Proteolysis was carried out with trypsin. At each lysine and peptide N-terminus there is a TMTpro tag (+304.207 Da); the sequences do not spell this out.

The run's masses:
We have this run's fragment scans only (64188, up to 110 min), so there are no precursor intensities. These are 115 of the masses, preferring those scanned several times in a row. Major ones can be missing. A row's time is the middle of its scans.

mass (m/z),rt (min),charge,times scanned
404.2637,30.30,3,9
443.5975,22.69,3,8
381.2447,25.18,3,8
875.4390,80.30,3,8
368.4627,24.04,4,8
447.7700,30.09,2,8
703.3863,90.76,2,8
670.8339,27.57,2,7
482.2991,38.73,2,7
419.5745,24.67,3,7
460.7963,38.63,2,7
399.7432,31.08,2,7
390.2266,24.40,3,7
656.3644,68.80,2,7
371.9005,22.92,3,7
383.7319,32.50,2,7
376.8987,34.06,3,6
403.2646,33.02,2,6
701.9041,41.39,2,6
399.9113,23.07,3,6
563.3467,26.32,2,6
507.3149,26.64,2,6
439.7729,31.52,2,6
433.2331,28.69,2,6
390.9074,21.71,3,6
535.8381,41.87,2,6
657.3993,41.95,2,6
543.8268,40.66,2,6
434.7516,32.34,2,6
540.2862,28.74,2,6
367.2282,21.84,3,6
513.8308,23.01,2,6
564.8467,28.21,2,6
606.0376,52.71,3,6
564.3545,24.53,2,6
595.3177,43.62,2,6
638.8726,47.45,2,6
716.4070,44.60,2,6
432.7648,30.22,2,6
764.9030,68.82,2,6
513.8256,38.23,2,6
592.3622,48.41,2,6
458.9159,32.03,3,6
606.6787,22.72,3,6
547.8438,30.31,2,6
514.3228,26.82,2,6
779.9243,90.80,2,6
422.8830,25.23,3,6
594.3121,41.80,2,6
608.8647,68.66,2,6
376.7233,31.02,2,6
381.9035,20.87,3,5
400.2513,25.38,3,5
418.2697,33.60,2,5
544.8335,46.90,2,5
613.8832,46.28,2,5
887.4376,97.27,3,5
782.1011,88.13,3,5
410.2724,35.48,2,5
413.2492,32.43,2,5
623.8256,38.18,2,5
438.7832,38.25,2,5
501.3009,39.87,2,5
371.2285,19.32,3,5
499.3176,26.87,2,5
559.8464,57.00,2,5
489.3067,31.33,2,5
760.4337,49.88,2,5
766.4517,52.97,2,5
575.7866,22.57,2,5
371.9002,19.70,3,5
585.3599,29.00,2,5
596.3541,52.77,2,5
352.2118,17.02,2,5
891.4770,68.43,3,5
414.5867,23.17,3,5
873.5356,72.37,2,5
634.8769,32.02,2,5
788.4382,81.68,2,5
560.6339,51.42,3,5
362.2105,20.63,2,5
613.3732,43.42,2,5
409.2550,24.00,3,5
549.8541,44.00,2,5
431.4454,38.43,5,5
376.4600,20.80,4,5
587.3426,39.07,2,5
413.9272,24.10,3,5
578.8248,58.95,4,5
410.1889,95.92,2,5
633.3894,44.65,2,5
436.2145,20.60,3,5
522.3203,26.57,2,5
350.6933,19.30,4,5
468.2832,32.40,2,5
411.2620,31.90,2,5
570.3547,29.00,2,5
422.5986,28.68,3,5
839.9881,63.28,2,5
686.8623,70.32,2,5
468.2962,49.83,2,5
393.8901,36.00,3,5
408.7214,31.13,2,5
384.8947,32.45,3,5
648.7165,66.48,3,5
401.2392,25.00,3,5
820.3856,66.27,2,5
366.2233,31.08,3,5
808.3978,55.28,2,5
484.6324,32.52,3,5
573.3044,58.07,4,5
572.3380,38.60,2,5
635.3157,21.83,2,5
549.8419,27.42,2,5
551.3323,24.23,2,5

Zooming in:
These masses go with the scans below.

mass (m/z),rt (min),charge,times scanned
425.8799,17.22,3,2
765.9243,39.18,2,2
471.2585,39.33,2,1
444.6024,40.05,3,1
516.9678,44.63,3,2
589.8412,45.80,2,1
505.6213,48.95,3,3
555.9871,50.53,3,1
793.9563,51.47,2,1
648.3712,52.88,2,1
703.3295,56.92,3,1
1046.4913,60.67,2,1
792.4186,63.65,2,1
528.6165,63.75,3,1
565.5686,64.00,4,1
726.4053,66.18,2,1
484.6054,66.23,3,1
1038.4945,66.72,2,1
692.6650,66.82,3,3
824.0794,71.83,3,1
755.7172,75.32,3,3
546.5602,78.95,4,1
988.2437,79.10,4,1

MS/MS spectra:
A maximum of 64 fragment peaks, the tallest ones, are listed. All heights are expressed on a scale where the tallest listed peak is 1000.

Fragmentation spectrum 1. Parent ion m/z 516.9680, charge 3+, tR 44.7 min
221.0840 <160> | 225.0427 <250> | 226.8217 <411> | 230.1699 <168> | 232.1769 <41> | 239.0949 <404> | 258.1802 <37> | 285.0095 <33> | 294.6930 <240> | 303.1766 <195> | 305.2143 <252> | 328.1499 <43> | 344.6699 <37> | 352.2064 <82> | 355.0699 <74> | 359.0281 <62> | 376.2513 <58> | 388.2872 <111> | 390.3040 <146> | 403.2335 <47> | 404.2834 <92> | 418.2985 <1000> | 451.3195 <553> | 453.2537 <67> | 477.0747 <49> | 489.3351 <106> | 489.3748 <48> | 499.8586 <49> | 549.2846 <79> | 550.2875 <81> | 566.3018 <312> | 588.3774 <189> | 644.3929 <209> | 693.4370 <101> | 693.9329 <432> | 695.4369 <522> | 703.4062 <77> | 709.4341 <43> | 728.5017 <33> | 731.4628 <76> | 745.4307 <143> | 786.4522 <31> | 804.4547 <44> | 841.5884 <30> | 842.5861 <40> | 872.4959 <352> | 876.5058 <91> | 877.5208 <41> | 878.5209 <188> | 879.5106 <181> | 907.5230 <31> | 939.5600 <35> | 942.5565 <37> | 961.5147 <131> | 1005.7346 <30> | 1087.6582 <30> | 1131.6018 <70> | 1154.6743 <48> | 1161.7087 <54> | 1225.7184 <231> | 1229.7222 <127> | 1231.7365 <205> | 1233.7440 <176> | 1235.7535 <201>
Best match: LPETTDHK
Est. probability: 0.99
Alternative assignments: nothing close
Peak labels:
| m/z | ion |
|---|---|
| 294.6930 | y2(2+) |
| 305.2143 | tag ion |
| 328.1499 | internal PET |
| 352.2064 | y3(2+) |
| 390.3040 | a1 |
| 418.2985 | b1 |
| 451.3195 | y1 |
| 453.2537 | y5(2+) |
| 566.3018 | y7(2+) |
| 588.3774 | y2 |
| 644.3929 | b3 |
| 703.4062 | y3 |
| 804.4547 | y4 |
| 961.5147 | b6 |
| 1131.6018 | y7 |

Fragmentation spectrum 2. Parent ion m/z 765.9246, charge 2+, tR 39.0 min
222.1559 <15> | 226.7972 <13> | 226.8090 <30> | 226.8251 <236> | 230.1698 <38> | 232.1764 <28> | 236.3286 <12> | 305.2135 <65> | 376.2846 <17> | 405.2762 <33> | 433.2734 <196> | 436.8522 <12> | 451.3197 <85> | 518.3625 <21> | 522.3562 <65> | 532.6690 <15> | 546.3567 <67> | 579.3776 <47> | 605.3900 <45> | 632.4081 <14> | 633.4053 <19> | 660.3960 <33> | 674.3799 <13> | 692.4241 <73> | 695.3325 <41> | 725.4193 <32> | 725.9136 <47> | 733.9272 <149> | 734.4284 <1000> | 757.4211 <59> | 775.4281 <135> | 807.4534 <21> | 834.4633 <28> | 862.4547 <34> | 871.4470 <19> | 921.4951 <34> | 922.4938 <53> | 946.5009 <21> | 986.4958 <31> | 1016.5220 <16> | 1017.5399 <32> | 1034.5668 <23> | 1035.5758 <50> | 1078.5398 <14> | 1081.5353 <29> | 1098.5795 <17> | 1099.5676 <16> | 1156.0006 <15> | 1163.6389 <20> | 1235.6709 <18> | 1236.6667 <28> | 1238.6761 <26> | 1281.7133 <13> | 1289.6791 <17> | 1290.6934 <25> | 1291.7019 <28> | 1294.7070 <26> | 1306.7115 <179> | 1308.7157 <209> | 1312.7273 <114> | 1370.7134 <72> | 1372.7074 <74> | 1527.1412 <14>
Best match: QINDSM[Oxidation]AK
Est. probability: 0.99
Alternative assignments: nothing close
Peak labels:
| m/z | ion |
|---|---|
| 305.2135 | tag ion |
| 405.2762 | a1 |
| 433.2734 | b1 |
| 451.3197 | y1 |
| 518.3625 | a2 |
| 522.3562 | y2 |
| 546.3567 | b2 |
| 605.3900 | y3-CH4SO |
| 632.4081 | a3 |
| 660.3960 | b3 |
| 692.4241 | y4-CH4SO |
| 733.9272 | precursor-CH4SO(2+) |
| 757.4211 | precursor-NH3(2+) |
| 775.4281 | b4 |
| 807.4534 | y5-CH4SO |
| 834.4633 | a5 |
| 862.4547 | b5 |
| 871.4470 | y5 |
| 921.4951 | y6-CH4SO |
| 1098.5795 | y7 |

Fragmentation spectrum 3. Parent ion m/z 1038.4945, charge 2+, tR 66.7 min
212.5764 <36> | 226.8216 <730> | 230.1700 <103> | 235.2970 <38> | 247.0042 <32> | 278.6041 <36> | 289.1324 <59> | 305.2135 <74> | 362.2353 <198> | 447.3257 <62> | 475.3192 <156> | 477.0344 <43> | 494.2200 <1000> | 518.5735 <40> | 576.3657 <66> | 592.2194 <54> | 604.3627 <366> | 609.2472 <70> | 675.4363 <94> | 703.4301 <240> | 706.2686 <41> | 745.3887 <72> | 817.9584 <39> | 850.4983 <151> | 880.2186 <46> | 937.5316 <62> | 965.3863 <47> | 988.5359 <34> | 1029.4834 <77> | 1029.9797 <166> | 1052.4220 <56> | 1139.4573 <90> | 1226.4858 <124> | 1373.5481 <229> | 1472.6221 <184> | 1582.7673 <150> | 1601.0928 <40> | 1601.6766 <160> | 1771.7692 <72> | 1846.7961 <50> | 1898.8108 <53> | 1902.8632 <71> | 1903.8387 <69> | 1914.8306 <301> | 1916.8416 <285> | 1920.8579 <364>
Best match: GIEVFSSSNQNDGMMR
Est. probability: 0.99
Alternative assignments: nothing close
Peak labels:
| m/z | ion |
|---|---|
| 289.1324 | y2-NH3 |
| 305.2135 | tag ion |
| 362.2353 | b1 |
| 447.3257 | a2 |
| 475.3192 | b2 |
| 494.2200 | y4 |
| 576.3657 | a3 |
| 592.2194 | y5-NH3 |
| 604.3627 | b3 |
| 609.2472 | y5 |
| 675.4363 | a4 |
| 703.4301 | b4 |
| 706.2686 | y6-NH3 |
| 850.4983 | b5 |
| 937.5316 | b6 |
| 965.3863 | y8 |
| 1029.4834 | precursor-H2O(2+) |
| 1029.9797 | precursor-NH3(2+) |
| 1052.4220 | y9 |
| 1139.4573 | y10 |
| 1226.4858 | y11 |
| 1373.5481 | y12 |
| 1472.6221 | y13 |
| 1582.7673 | b12 |
| 1601.6766 | y14 |

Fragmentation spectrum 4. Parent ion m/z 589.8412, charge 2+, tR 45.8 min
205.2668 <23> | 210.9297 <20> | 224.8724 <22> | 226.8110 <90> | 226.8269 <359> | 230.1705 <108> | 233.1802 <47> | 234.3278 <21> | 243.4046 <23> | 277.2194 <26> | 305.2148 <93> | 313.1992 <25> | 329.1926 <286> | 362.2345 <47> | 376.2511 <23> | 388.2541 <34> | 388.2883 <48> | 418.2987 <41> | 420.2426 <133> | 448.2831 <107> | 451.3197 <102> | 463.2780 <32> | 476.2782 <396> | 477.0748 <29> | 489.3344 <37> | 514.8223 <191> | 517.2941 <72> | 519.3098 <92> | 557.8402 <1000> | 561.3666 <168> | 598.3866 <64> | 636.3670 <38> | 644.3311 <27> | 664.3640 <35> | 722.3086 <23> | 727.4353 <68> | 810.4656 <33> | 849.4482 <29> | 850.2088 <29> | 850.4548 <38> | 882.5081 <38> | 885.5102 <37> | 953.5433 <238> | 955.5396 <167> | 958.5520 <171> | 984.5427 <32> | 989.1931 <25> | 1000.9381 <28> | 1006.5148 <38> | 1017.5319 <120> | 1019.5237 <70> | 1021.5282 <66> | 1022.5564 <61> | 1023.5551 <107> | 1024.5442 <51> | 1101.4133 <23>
Best match: none found

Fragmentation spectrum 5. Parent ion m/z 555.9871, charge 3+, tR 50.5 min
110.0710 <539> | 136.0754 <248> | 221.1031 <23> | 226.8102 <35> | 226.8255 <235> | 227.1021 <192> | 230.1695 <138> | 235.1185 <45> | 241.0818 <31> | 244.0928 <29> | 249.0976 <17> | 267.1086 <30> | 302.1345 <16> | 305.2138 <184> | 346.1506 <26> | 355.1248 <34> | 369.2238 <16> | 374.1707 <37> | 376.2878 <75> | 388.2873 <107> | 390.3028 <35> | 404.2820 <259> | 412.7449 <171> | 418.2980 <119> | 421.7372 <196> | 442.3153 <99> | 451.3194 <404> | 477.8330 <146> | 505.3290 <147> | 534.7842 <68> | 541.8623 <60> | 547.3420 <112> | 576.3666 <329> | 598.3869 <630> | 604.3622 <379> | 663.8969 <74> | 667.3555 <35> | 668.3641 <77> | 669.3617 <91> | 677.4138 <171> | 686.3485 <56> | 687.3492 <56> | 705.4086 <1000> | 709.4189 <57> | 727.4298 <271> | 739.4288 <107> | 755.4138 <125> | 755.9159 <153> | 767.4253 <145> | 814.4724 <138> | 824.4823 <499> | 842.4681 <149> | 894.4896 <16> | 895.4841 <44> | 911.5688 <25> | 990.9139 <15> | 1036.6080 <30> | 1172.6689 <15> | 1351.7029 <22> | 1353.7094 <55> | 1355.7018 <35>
Best match: VTAEHPEFK
Est. probability: 0.99
Alternative assignments: nothing close
Peak labels:
| m/z | ion |
|---|---|
| 110.0710 | imm. H |
| 227.1021 | internal PE |
| 235.1185 | internal HP |
| 249.0976 | internal EH-H2O |
| 267.1086 | internal EH |
| 302.1345 | internal TAE |
| 305.2138 | tag ion |
| 374.1707 | internal PEF |
| 376.2878 | a1 |
| 404.2820 | b1 |
| 412.7449 | y4(2+) |
| 421.7372 | b5(2+) |
| 451.3194 | y1 |
| 505.3290 | b2 |
| 534.7842 | b7(2+) |
| 576.3666 | b3 |
| 598.3869 | y2 |
| 677.4138 | a4 |
| 705.4086 | b4 |
| 709.4189 | y3-H2O |
| 727.4298 | y3 |
| 814.4724 | a5 |
| 824.4823 | y4 |
| 842.4681 | b5 |

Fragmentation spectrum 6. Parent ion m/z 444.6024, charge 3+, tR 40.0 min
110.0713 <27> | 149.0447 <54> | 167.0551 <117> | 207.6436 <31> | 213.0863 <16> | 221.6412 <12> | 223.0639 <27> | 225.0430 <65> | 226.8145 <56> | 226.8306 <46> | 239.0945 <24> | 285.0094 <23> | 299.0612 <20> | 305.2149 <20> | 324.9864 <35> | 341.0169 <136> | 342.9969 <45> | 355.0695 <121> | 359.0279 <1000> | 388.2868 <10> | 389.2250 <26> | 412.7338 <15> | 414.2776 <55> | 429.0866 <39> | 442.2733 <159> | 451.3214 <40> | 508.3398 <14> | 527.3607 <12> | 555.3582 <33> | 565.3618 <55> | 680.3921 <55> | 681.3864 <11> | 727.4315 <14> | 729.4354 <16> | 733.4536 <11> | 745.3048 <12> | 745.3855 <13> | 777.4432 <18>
Best match: HLPDGGK
Est. probability: 0.99
Alternative assignments: nothing close
Peak labels:
| m/z | ion |
|---|---|
| 110.0713 | imm. H |
| 221.6412 | b1(2+) |
| 305.2149 | tag ion |
| 389.2250 | y5(2+) |
| 412.7338 | b5(2+) |
| 414.2776 | a1 |
| 442.2733 | b1 |
| 451.3214 | y1 |
| 508.3398 | y2 |
| 527.3607 | a2 |
| 555.3582 | b2 |
| 565.3618 | y3 |
| 680.3921 | y4 |
| 777.4432 | y5 |

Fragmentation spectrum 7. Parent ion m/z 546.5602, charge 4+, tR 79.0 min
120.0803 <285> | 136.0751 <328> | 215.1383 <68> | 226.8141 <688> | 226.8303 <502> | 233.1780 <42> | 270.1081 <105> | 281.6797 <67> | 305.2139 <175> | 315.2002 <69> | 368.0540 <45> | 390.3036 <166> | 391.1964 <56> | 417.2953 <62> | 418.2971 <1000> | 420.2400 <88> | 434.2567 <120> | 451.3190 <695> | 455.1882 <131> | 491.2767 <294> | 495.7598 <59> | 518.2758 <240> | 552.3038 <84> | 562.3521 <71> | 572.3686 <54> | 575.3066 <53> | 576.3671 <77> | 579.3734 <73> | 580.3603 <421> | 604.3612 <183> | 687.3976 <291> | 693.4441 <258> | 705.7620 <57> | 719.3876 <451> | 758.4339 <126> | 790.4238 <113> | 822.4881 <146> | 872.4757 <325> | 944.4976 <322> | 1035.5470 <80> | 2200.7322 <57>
Best match: IPGDANYLNVELEK
Est. probability: 0.99
Alternative assignments: nothing close
Peak labels:
| m/z | ion |
|---|---|
| 136.0751 | imm. Y |
| 270.1081 | internal PGD |
| 281.6797 | y2-H2O(2+) |
| 305.2139 | tag ion |
| 390.3036 | a1 |
| 391.1964 | internal NYL |
| 418.2971 | b1 |
| 451.3190 | y1 |
| 455.1882 | internal PGDAN |
| 562.3521 | y2-H2O |
| 572.3686 | b3 |
| 580.3603 | y2 |
| 687.3976 | b4 |
| 693.4441 | y3 |
| 758.4339 | b5 |
| 822.4881 | y4 |
| 872.4757 | b6 |
| 1035.5470 | b7 |

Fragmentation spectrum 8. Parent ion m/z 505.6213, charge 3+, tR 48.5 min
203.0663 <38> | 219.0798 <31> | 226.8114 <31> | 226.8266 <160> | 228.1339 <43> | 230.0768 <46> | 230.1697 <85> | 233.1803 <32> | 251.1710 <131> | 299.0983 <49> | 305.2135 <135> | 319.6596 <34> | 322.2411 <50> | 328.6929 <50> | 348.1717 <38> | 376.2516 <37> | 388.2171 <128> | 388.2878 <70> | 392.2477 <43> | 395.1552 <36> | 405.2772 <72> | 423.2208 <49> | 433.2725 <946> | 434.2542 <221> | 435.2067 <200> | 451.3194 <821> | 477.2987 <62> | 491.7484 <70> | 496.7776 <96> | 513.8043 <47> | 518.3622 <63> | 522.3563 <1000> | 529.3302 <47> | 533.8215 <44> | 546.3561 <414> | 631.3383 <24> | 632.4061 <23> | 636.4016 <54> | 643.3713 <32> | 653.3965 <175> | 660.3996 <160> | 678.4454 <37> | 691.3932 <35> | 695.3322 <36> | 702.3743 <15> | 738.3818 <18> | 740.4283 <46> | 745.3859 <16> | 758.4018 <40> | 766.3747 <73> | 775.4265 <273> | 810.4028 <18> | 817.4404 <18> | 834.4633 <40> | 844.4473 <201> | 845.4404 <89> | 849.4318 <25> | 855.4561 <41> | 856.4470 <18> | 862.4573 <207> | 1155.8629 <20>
Against scan 2, this peptide measures about 15.99 Da lighter. The peaks in common include scan 2's b1, b2, b3, b4, b5, y1 and y2. Shifted by that mass: that scan's y5 to 855.4561.
Best match: QINDSMAK
Est. probability: 0.99
Alternative assignments: nothing close
Peak labels:
| m/z | ion |
|---|---|
| 203.0663 | internal DS |
| 219.0798 | internal SM |
| 228.1339 | internal IN |
| 230.0768 | internal ND |
| 305.2135 | tag ion |
| 405.2772 | a1 |
| 433.2725 | b1 |
| 451.3194 | y1 |
| 518.3622 | a2 |
| 522.3563 | y2 |
| 529.3302 | b2-NH3 |
| 546.3561 | b2 |
| 632.4061 | a3 |
| 643.3713 | b3-NH3 |
| 653.3965 | y3 |
| 660.3996 | b3 |
| 740.4283 | y4 |
| 758.4018 | b4-NH3 |
| 775.4265 | b4 |
| 834.4633 | a5 |
| 844.4473 | b5-H2O |
| 855.4561 | y5 |
| 862.4573 | b5 |

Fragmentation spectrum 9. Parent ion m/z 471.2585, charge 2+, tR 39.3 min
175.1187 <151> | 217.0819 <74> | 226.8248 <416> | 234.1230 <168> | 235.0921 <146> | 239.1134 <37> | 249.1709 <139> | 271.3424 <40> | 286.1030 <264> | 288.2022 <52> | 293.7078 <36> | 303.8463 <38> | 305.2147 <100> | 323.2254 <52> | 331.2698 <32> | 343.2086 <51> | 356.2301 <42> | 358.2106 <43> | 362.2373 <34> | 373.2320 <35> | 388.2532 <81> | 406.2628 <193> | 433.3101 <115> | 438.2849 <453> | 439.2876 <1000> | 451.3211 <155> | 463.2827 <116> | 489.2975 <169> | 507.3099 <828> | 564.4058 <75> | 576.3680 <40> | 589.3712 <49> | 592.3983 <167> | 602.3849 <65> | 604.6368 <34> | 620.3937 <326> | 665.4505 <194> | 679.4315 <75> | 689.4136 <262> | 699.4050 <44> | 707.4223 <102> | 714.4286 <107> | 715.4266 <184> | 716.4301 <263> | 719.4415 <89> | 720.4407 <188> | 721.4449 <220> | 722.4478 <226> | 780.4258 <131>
Best match: unassigned

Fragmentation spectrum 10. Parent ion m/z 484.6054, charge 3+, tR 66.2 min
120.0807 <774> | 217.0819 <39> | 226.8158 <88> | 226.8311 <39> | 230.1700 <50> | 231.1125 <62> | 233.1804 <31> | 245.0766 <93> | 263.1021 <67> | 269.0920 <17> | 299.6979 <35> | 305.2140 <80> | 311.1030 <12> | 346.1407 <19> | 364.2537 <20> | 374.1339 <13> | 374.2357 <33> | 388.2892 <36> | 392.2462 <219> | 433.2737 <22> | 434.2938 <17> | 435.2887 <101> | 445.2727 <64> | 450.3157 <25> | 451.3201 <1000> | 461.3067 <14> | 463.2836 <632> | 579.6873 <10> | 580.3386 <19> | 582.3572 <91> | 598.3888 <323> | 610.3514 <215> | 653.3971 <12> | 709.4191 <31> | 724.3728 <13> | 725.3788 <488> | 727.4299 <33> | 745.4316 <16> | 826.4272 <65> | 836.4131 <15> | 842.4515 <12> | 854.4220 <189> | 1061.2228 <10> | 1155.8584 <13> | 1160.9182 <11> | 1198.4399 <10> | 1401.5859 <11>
Best match: SAFDEFK
Est. probability: 0.99
Alternative assignments: nothing close
Peak labels:
| m/z | ion |
|---|---|
| 120.0807 | imm. F |
| 217.0819 | internal DE-CO |
| 245.0766 | internal DE |
| 263.1021 | internal FD |
| 299.6979 | y2(2+) |
| 305.2140 | tag ion |
| 364.2537 | a1 |
| 392.2462 | b1 |
| 434.2938 | y1-NH3 |
| 435.2887 | a2 |
| 445.2727 | b2-H2O |
| 451.3201 | y1 |
| 463.2836 | b2 |
| 582.3572 | a3 |
| 598.3888 | y2 |
| 610.3514 | b3 |
| 709.4191 | y3-H2O |
| 725.3788 | b4 |
| 727.4299 | y3 |
| 826.4272 | a5 |
| 836.4131 | b5-H2O |
| 842.4515 | y4 |
| 854.4220 | b5 |

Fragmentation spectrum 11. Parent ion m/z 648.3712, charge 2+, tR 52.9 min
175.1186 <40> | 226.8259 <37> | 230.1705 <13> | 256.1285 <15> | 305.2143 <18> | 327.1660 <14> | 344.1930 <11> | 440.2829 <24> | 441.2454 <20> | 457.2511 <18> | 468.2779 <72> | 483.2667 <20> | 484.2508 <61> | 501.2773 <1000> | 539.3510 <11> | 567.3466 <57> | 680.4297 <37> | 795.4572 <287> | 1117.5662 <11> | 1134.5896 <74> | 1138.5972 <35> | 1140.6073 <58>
Best match: YVIDPGTAR
Est. probability: 0.90
Alternative assignments: nothing close
Peak labels:
| m/z | ion |
|---|---|
| 175.1186 | y1 |
| 256.1285 | internal PGT |
| 305.2143 | tag ion |
| 327.1660 | internal PGTA |
| 440.2829 | a1 |
| 468.2779 | b1 |
| 483.2667 | y5-H2O |
| 484.2508 | y5-NH3 |
| 501.2773 | y5 |
| 539.3510 | a2 |
| 567.3466 | b2 |
| 680.4297 | b3 |
| 795.4572 | b4 |

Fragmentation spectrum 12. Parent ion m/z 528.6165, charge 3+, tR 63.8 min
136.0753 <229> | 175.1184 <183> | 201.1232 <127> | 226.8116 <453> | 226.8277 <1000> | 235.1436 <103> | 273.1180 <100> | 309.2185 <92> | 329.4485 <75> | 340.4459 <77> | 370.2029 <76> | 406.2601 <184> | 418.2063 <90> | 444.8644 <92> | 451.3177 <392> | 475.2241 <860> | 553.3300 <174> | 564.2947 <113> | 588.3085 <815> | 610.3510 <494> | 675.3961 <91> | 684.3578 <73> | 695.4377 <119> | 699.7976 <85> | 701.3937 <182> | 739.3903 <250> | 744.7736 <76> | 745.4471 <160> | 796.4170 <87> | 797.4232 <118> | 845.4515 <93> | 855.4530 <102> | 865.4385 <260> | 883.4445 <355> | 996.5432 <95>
Best match: TFGEGSLLGQDR
Est. probability: 0.99
Alternative assignments: nothing close
Peak labels:
| m/z | ion |
|---|---|
| 175.1184 | y1 |
| 201.1232 | internal SL |
| 273.1180 | y2-NH3 |
| 406.2601 | b1 |
| 418.2063 | y3 |
| 475.2241 | y4 |
| 553.3300 | b2 |
| 588.3085 | y5 |
| 610.3510 | b3 |
| 684.3578 | y6-NH3 |
| 701.3937 | y6 |
| 739.3903 | b4 |
| 796.4170 | b5 |
| 845.4515 | y8 |
| 855.4530 | a6 |
| 865.4385 | b6-H2O |
| 883.4445 | b6 |
| 996.5432 | b7 |

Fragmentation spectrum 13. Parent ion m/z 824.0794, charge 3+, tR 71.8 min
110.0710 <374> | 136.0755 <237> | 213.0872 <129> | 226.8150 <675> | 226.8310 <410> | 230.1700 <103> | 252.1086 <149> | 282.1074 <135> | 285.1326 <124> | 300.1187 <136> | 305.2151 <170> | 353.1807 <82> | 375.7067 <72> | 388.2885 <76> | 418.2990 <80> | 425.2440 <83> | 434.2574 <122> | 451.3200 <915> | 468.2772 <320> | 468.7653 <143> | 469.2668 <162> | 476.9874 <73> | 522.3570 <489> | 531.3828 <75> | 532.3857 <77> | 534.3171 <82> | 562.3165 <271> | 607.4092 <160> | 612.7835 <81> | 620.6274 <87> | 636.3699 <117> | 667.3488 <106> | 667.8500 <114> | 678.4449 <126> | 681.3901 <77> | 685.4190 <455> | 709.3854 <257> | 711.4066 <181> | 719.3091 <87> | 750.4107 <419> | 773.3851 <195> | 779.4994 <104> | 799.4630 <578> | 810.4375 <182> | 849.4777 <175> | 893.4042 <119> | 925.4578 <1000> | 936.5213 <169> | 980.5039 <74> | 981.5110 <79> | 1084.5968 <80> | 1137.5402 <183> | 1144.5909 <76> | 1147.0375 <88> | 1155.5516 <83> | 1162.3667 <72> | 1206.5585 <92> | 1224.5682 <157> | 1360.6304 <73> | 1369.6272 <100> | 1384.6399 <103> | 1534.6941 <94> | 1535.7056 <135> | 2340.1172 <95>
Best match: EGAFTDPDSYFHNYAK
Est. probability: 0.99
Alternative assignments: nothing close
Peak labels:
| m/z | ion |
|---|---|
| 110.0710 | imm. H |
| 136.0755 | imm. Y |
| 213.0872 | internal DP |
| 252.1086 | internal HN |
| 282.1074 | internal PDS-H2O |
| 285.1326 | internal FH |
| 300.1187 | internal PDS |
| 305.2151 | tag ion |
| 434.2574 | b1 |
| 451.3200 | y1 |
| 468.7653 | y5(2+) |
| 469.2668 | y5(2+) iso1 |
| 522.3570 | y2 |
| 534.3171 | a3 |
| 562.3165 | b3 |
| 667.3488 | y8(2+) |
| 667.8500 | y8(2+) iso1 |
| 681.3901 | a4 |
| 685.4190 | y3 |
| 709.3854 | b4 |
| 773.3851 | y10(2+) |
| 799.4630 | y4 |
| 810.4375 | b5 |
| 893.4042 | b13(2+) |
| 925.4578 | b6 |
| 936.5213 | y5 |
| 1137.5402 | b8 |
| 1206.5585 | b9-H2O |
| 1224.5682 | b9 |
| 1369.6272 | b10-H2O |
| 1534.6941 | b11 |
| 1535.7056 | b11 iso1 |

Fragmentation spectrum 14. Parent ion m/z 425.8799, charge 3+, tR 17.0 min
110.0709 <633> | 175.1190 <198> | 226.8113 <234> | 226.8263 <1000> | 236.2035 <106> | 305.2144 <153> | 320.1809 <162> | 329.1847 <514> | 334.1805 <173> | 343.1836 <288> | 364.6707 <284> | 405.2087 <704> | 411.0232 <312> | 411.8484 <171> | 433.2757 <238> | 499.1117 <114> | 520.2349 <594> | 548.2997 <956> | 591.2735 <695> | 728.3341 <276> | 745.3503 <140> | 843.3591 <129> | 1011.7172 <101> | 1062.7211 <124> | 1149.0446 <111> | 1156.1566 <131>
Best match: QDHADTER
Est. probability: 0.99
Alternative assignments: nothing close
Peak labels:
| m/z | ion |
|---|---|
| 110.0709 | imm. H |
| 175.1190 | y1 |
| 305.2144 | tag ion |
| 334.1805 | b3-H2O(2+) |
| 343.1836 | b3(2+) |
| 364.6707 | y6(2+) |
| 405.2087 | y3 |
| 433.2757 | b1 |
| 520.2349 | y4 |
| 548.2997 | b2 |
| 591.2735 | y5 |
| 728.3341 | y6 |
| 843.3591 | y7 |

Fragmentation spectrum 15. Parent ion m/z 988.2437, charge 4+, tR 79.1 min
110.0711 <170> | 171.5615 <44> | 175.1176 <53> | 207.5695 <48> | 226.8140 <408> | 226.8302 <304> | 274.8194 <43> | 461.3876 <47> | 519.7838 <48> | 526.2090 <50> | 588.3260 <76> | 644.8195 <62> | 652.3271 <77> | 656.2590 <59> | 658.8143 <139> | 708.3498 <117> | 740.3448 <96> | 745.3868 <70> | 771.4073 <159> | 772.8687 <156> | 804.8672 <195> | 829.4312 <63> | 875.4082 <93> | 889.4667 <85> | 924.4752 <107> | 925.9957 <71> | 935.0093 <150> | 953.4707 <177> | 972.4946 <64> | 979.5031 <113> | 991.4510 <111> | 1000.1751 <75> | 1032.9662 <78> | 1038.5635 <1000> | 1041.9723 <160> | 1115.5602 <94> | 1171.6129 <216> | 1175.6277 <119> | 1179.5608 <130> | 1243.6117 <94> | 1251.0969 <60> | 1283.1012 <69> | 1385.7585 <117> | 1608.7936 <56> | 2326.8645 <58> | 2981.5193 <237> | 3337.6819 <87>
Best match: M[Oxidation]AEGPFPEHYEPFETPLGTNPLHPNVISNPAAR
Est. probability: 0.90
Alternative assignments: nothing close
Peak labels:
| m/z | ion |
|---|---|
| 110.0711 | imm. H |
| 175.1176 | y1 |
| 519.7838 | y10(2+) |
| 588.3260 | b3-CH4SO |
| 652.3271 | b3 |
| 658.8143 | b9(2+) |
| 740.3448 | b10(2+) |
| 804.8672 | b11(2+) |
| 829.4312 | y16(2+) |
| 889.4667 | b6-CH4SO |
| 924.4752 | y25(3+) |
| 925.9957 | y18-NH3(2+) |
| 953.4707 | b6 |
| 991.4510 | b14(2+) |
| 1032.9662 | b15-H2O(2+) |
| 1038.5635 | y10 |
| 1041.9723 | b15(2+) |
| 1115.5602 | b8-CH4SO |
| 1171.6129 | y22(2+) |
| 1175.6277 | y11 |
| 1179.5608 | b8 |
| 1283.1012 | b20(2+) |
| 1385.7585 | y13 |

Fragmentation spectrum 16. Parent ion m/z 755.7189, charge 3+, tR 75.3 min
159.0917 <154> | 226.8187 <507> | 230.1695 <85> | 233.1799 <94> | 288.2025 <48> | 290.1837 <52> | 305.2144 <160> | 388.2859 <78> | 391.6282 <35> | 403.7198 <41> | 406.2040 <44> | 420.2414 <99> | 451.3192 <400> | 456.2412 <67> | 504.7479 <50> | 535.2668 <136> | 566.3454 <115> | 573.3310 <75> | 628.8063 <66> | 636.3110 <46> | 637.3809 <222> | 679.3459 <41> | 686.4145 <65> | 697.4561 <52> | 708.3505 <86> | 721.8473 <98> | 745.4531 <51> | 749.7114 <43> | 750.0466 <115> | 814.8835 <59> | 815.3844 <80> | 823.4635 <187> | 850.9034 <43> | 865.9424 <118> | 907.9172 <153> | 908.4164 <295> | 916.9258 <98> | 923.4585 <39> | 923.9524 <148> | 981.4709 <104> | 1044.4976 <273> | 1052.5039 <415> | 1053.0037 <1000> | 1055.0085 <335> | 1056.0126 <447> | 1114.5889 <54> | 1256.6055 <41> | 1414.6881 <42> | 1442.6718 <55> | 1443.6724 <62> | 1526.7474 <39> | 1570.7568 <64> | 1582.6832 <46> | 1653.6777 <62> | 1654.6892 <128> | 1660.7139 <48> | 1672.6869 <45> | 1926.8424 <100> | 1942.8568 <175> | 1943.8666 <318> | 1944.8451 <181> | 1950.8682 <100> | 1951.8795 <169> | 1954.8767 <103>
Best match: DDTTRDTFWWADK
Est. probability: 0.99
Alternative assignments: nothing close
Peak labels:
| m/z | ion |
|---|---|
| 159.0917 | imm. W |
| 305.2144 | tag ion |
| 403.7198 | y4-NH3(2+) |
| 420.2414 | b1 |
| 451.3192 | y1 |
| 504.7479 | b6(2+) |
| 535.2668 | b2 |
| 566.3454 | y2 |
| 628.8063 | b8(2+) |
| 636.3110 | b3 |
| 637.3809 | y3 |
| 721.8473 | b9(2+) |
| 749.7114 | precursor-H2O(3+) |
| 750.0466 | precursor-NH3(3+) |
| 814.8835 | b10(2+) |
| 815.3844 | b10(2+) iso1 |
| 823.4635 | y4 |
| 865.9424 | y11(2+) |
| 907.9172 | b12(2+) |
| 908.4164 | b12(2+) iso1 |
| 923.4585 | y12(2+) |
| 1256.6055 | b8 |
| 1414.6881 | a9 |
| 1442.6718 | b9 |
| 1443.6724 | b9 iso1 |

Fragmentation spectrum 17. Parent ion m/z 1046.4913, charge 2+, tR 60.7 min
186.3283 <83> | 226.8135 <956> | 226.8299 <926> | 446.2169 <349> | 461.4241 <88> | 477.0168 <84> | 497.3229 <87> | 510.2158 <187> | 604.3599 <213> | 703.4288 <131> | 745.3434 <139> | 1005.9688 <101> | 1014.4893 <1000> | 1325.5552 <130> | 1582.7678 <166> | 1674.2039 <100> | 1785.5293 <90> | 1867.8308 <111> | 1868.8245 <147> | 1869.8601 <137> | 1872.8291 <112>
Best match: GIEVFSSSNQNDGMM[Oxidation]R
Est. probability: 0.30
Alternative assignments: GIEVFSSSNQNDGM[Oxidation]MR [0.25]; something else [0.45]
Peak labels under the best match:
| m/z | ion |
|---|---|
| 446.2169 | y4-CH4SO |
| 510.2158 | y4 |
| 604.3599 | b3 |
| 703.4288 | b4 |
| 1014.4893 | precursor-CH4SO(2+) |
| 1325.5552 | y12-CH4SO |
| 1582.7678 | b12 |

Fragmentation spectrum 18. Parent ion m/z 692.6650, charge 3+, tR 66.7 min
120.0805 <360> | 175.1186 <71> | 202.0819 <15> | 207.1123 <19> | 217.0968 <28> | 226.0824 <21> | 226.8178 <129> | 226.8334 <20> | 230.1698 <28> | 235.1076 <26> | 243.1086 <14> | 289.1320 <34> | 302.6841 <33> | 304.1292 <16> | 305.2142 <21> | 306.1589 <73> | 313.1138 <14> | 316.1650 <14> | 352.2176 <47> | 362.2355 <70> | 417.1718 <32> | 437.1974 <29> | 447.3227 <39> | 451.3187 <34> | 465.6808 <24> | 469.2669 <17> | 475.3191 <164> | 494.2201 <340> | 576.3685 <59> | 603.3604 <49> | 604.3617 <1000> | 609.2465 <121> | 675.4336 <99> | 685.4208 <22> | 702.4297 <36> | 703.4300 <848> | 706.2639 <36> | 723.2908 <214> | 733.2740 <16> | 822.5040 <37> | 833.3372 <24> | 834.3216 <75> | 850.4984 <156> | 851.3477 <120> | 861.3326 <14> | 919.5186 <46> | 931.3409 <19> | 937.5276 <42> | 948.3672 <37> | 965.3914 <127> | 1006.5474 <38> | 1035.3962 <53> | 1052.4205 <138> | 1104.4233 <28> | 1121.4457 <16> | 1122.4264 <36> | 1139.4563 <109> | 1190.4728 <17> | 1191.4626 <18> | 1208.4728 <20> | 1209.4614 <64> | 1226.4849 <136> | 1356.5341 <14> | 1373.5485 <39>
The same neutral mass as scan 3, at another charge and at about the same time. Shared peaks include that scan's b6, y4, y5, y8, y9, y10, y11 and y12.
Best match: GIEVFSSSNQNDGMMR
Est. probability: 0.99
Alternative assignments: nothing close
Peak labels:
| m/z | ion |
|---|---|
| 120.0805 | imm. F |
| 175.1186 | y1 |
| 202.0819 | internal SN |
| 207.1123 | internal FS-CO |
| 217.0968 | internal FS-H2O |
| 235.1076 | internal FS |
| 243.1086 | internal NQ |
| 289.1320 | y2-NH3 |
| 305.2142 | tag ion |
| 306.1589 | y2 |
| 362.2355 | b1 |
| 417.1718 | y7-H2O(2+) |
| 437.1974 | y3 |
| 447.3227 | a2 |
| 475.3191 | b2 |
| 494.2201 | y4 |
| 576.3685 | a3 |
| 604.3617 | b3 |
| 609.2465 | y5 |
| 675.4336 | a4 |
| 685.4208 | b4-H2O |
| 703.4300 | b4 |
| 706.2639 | y6-NH3 |
| 723.2908 | y6 |
| 822.5040 | a5 |
| 833.3372 | y7-H2O |
| 834.3216 | y7-NH3 |
| 850.4984 | b5 |
| 851.3477 | y7 |
| 919.5186 | b6-H2O |
| 937.5276 | b6 |
| 948.3672 | y8-NH3 |
| 965.3914 | y8 |
| 1006.5474 | b7-H2O |
| 1035.3962 | y9-NH3 |
| 1052.4205 | y9 |
| 1121.4457 | y10-H2O |
| 1122.4264 | y10-NH3 |
| 1139.4563 | y10 |
| 1208.4728 | y11-H2O |
| 1209.4614 | y11-NH3 |
| 1226.4849 | y11 |
| 1356.5341 | y12-NH3 |
| 1373.5485 | y12 |

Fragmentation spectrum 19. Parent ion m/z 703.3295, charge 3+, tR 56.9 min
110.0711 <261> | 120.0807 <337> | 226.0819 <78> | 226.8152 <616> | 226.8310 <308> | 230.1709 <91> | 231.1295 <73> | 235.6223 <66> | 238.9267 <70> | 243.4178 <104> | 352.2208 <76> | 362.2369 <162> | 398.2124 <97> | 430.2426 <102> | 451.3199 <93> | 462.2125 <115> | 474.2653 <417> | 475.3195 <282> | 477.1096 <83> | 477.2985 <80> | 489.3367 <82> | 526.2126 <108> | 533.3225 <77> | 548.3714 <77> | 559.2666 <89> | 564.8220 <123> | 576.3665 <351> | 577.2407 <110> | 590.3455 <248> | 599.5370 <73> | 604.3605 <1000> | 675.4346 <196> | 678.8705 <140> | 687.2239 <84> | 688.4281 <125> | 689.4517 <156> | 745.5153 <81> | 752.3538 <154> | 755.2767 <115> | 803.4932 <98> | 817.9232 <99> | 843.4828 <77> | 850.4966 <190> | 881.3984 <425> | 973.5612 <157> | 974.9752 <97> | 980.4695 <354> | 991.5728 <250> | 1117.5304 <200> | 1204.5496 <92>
Relative to scan 3, the neutral mass is about 31.99 Da heavier. The peaks in common include scan 3's b1, b2, b3 and b5. Moved by the same mass: that scan's y4 to 526.2126.
Best match: GIEVFSSSNQNDGM[Oxidation]M[Oxidation]R
Est. probability: 0.90
Alternative assignments: nothing close
Peak labels:
| m/z | ion |
|---|---|
| 120.0807 | imm. F |
| 362.2369 | b1 |
| 462.2125 | y4-CH4SO |
| 475.3195 | b2 |
| 526.2126 | y4 |
| 576.3665 | a3 |
| 577.2407 | y5-CH4SO |
| 604.3605 | b3 |
| 755.2767 | y6 |
| 850.4966 | b5 |
Probable second peptide in the scan: GITINTSHVEYDTPTR, charge 3, m/z 703.37; its peaks: y4 474.2653, b4 689.4517, y6 752.3538, b5 803.4932, y7 881.3984, y8 980.4695, b7 991.5728, y9 1117.5304, y10 1204.5496

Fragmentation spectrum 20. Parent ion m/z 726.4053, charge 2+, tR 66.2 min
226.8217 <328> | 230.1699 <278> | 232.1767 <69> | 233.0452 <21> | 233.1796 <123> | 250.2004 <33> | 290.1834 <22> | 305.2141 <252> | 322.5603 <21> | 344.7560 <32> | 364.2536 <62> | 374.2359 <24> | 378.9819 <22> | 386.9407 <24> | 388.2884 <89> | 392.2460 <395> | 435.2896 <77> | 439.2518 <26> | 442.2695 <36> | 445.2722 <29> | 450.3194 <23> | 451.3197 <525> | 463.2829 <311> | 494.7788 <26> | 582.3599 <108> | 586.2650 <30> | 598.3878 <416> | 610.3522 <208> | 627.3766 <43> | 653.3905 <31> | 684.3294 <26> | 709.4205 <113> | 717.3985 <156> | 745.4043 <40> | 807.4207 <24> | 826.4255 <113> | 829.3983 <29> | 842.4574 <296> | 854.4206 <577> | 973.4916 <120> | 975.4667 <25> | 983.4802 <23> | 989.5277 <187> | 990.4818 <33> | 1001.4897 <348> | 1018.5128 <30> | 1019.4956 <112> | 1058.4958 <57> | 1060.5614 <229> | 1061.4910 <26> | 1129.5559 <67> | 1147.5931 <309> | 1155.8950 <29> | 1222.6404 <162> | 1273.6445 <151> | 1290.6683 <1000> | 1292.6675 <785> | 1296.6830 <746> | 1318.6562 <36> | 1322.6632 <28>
The same neutral mass as scan 10, in a different charge state and at about the same time. The peaks in common include scan 10's b1, b2, b3, b5, y1, y2 and y4.
Best match: SAFDEFK
Est. probability: 0.98
Alternative assignments: nothing close
Peak labels:
| m/z | ion |
|---|---|
| 305.2141 | tag ion |
| 364.2536 | a1 |
| 392.2460 | b1 |
| 435.2896 | a2 |
| 445.2722 | b2-H2O |
| 451.3197 | y1 |
| 463.2829 | b2 |
| 582.3599 | a3 |
| 598.3878 | y2 |
| 610.3522 | b3 |
| 709.4205 | y3-H2O |
| 717.3985 | precursor-H2O(2+) |
| 826.4255 | a5 |
| 842.4574 | y4 |
| 854.4206 | b5 |
| 973.4916 | a6 |
| 983.4802 | b6-H2O |
| 989.5277 | y5 |
| 1001.4897 | b6 |
| 1060.5614 | y6 |

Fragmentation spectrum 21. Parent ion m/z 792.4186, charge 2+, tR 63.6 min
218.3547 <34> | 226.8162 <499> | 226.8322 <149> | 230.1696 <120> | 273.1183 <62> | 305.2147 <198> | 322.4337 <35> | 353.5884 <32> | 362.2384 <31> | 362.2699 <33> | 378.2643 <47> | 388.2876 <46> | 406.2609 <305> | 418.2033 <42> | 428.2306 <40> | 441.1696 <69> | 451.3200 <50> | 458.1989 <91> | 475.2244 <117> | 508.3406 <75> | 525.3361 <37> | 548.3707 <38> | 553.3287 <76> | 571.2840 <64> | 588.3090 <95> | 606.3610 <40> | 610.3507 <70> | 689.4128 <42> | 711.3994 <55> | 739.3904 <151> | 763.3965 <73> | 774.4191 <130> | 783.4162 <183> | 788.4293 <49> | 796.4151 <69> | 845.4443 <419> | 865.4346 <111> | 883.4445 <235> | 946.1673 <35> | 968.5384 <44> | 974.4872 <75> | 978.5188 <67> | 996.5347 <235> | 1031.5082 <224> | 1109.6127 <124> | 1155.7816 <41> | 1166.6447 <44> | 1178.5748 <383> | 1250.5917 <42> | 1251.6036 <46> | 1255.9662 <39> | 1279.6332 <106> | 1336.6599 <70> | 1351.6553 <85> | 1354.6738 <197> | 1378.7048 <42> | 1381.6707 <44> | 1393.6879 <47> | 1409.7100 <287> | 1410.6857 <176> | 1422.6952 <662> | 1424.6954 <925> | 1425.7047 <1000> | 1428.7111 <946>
Same neutral mass as scan 12, in a different charge state and at about the same time. Recurring here: scan 12's b4, b5, b6, b7, y3, y4, y5 and y8.
Best match: TFGEGSLLGQDR
Est. probability: 0.99
Alternative assignments: nothing close
Peak labels:
| m/z | ion |
|---|---|
| 273.1183 | y2-NH3 |
| 305.2147 | tag ion |
| 378.2643 | a1 |
| 406.2609 | b1 |
| 418.2033 | y3 |
| 458.1989 | y4-NH3 |
| 475.2244 | y4 |
| 525.3361 | a2 |
| 553.3287 | b2 |
| 571.2840 | y5-NH3 |
| 588.3090 | y5 |
| 610.3507 | b3 |
| 711.3994 | a4 |
| 739.3904 | b4 |
| 783.4162 | precursor-H2O(2+) |
| 788.4293 | y7 |
| 796.4151 | b5 |
| 845.4443 | y8 |
| 865.4346 | b6-H2O |
| 883.4445 | b6 |
| 968.5384 | a7 |
| 974.4872 | y9 |
| 978.5188 | b7-H2O |
| 996.5347 | b7 |
| 1031.5082 | y10 |
| 1109.6127 | b8 |
| 1166.6447 | b9 |
| 1178.5748 | y11 |
| 1409.7100 | b11 |

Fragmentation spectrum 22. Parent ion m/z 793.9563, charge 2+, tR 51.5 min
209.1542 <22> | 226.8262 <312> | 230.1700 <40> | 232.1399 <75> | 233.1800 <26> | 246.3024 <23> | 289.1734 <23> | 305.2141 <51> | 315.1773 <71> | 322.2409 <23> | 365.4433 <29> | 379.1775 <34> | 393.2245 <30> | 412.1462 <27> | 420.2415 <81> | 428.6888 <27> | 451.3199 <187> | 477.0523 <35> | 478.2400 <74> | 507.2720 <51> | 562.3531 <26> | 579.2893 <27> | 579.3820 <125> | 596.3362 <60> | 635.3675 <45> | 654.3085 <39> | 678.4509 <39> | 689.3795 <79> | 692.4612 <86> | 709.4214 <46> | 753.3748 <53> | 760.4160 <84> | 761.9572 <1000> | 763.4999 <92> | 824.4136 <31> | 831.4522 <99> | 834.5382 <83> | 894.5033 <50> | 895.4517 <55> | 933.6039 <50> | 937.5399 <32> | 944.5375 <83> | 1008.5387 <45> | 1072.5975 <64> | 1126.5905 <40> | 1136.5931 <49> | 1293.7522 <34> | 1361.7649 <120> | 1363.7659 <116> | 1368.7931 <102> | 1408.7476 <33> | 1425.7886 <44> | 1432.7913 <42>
Best match: DSM[Oxidation]VAALQK
Est. probability: 0.99
Alternative assignments: nothing close
Peak labels:
| m/z | ion |
|---|---|
| 305.2141 | tag ion |
| 420.2415 | b1 |
| 451.3199 | y1 |
| 507.2720 | b2 |
| 562.3531 | y2-NH3 |
| 579.3820 | y2 |
| 654.3085 | b3 |
| 689.3795 | b4-CH4SO |
| 692.4612 | y3 |
| 753.3748 | b4 |
| 760.4160 | b5-CH4SO |
| 761.9572 | precursor-CH4SO(2+) |
| 763.4999 | y4 |
| 824.4136 | b5 |
| 831.4522 | b6-CH4SO |
| 834.5382 | y5 |
| 895.4517 | b6 |
| 933.6039 | y6 |
| 944.5375 | b7-CH4SO |
| 1008.5387 | b7 |
| 1072.5975 | b8-CH4SO |
| 1136.5931 | b8 |

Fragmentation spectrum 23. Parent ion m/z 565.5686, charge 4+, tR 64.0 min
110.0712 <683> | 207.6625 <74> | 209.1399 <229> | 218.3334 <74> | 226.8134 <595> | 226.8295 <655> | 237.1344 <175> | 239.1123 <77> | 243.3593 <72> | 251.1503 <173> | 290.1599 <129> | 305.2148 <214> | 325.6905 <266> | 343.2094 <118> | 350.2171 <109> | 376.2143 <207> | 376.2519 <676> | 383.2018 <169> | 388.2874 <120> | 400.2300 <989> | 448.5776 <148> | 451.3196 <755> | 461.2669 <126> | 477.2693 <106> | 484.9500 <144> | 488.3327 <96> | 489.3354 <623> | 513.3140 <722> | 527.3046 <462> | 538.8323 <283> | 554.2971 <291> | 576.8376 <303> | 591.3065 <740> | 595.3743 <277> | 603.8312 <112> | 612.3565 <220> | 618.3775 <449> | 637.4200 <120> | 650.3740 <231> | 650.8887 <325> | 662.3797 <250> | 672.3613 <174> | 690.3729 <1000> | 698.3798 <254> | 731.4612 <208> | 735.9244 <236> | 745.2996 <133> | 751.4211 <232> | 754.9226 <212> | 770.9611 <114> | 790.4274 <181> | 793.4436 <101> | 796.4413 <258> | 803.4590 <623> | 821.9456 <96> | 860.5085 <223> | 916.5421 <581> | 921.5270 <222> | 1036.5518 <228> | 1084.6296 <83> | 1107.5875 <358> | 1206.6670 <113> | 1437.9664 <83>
Best match: DGNVIIHVAN[Deamidated]GITHIGPAR
Est. probability: 0.99
Alternative assignments: nothing close
Peak labels:
| m/z | ion |
|---|---|
| 110.0712 | imm. H |
| 209.1399 | internal HV-CO |
| 237.1344 | internal HV |
| 239.1123 | internal TH |
| 251.1503 | internal IH |
| 305.2148 | tag ion |
| 325.6905 | y6(2+) |
| 343.2094 | y3 |
| 350.2171 | internal IHV |
| 376.2143 | y7(2+) |
| 383.2018 | y4-NH3 |
| 400.2300 | y4 |
| 448.5776 | y13(3+) |
| 461.2669 | y9(2+) |
| 513.3140 | y5 |
| 527.3046 | b7(2+) |
| 554.2971 | y11(2+) |
| 576.8376 | b8(2+) |
| 591.3065 | b3 |
| 603.8312 | y12(2+) |
| 612.3565 | b9(2+) |
| 650.3740 | y6 |
| 662.3797 | a4 |
| 672.3613 | y13(2+) |
| 690.3729 | b4 |
| 698.3798 | b11(2+) |
| 751.4211 | y7 |
| 754.9226 | b12(2+) |
| 796.4413 | b13-H2O(2+) |
| 803.4590 | b5 |
| 916.5421 | b6 |
| 921.5270 | y9 |
| 1036.5518 | y10 |
| 1107.5875 | y11 |
| 1206.6670 | y12 |

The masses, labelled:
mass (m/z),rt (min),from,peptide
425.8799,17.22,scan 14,QDHADTER
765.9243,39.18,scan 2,QINDSM[Oxidation]AK
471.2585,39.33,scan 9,unlabelled
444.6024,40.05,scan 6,HLPDGGK
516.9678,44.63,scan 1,LPETTDHK
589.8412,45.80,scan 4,unlabelled
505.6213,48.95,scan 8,QINDSMAK
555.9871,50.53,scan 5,VTAEHPEFK
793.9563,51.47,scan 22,DSM[Oxidation]VAALQK
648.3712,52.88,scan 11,YVIDPGTAR
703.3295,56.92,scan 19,GIEVFSSSNQNDGM[Oxidation]M[Oxidation]R
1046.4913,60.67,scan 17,GIEVFSSSNQNDGMM[Oxidation]R (only a guess)
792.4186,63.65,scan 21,TFGEGSLLGQDR
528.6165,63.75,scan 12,TFGEGSLLGQDR
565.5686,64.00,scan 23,DGNVIIHVAN[Deamidated]GITHIGPAR
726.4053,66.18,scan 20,SAFDEFK
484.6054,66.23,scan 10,SAFDEFK
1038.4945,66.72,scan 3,GIEVFSSSNQNDGMMR
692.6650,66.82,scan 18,GIEVFSSSNQNDGMMR
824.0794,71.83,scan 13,EGAFTDPDSYFHNYAK
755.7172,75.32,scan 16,DDTTRDTFWWADK
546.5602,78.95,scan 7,IPGDANYLNVELEK
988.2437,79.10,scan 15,M[Oxidation]AEGPFPEHYEPFETPLGTNPLHPNVISNPAAR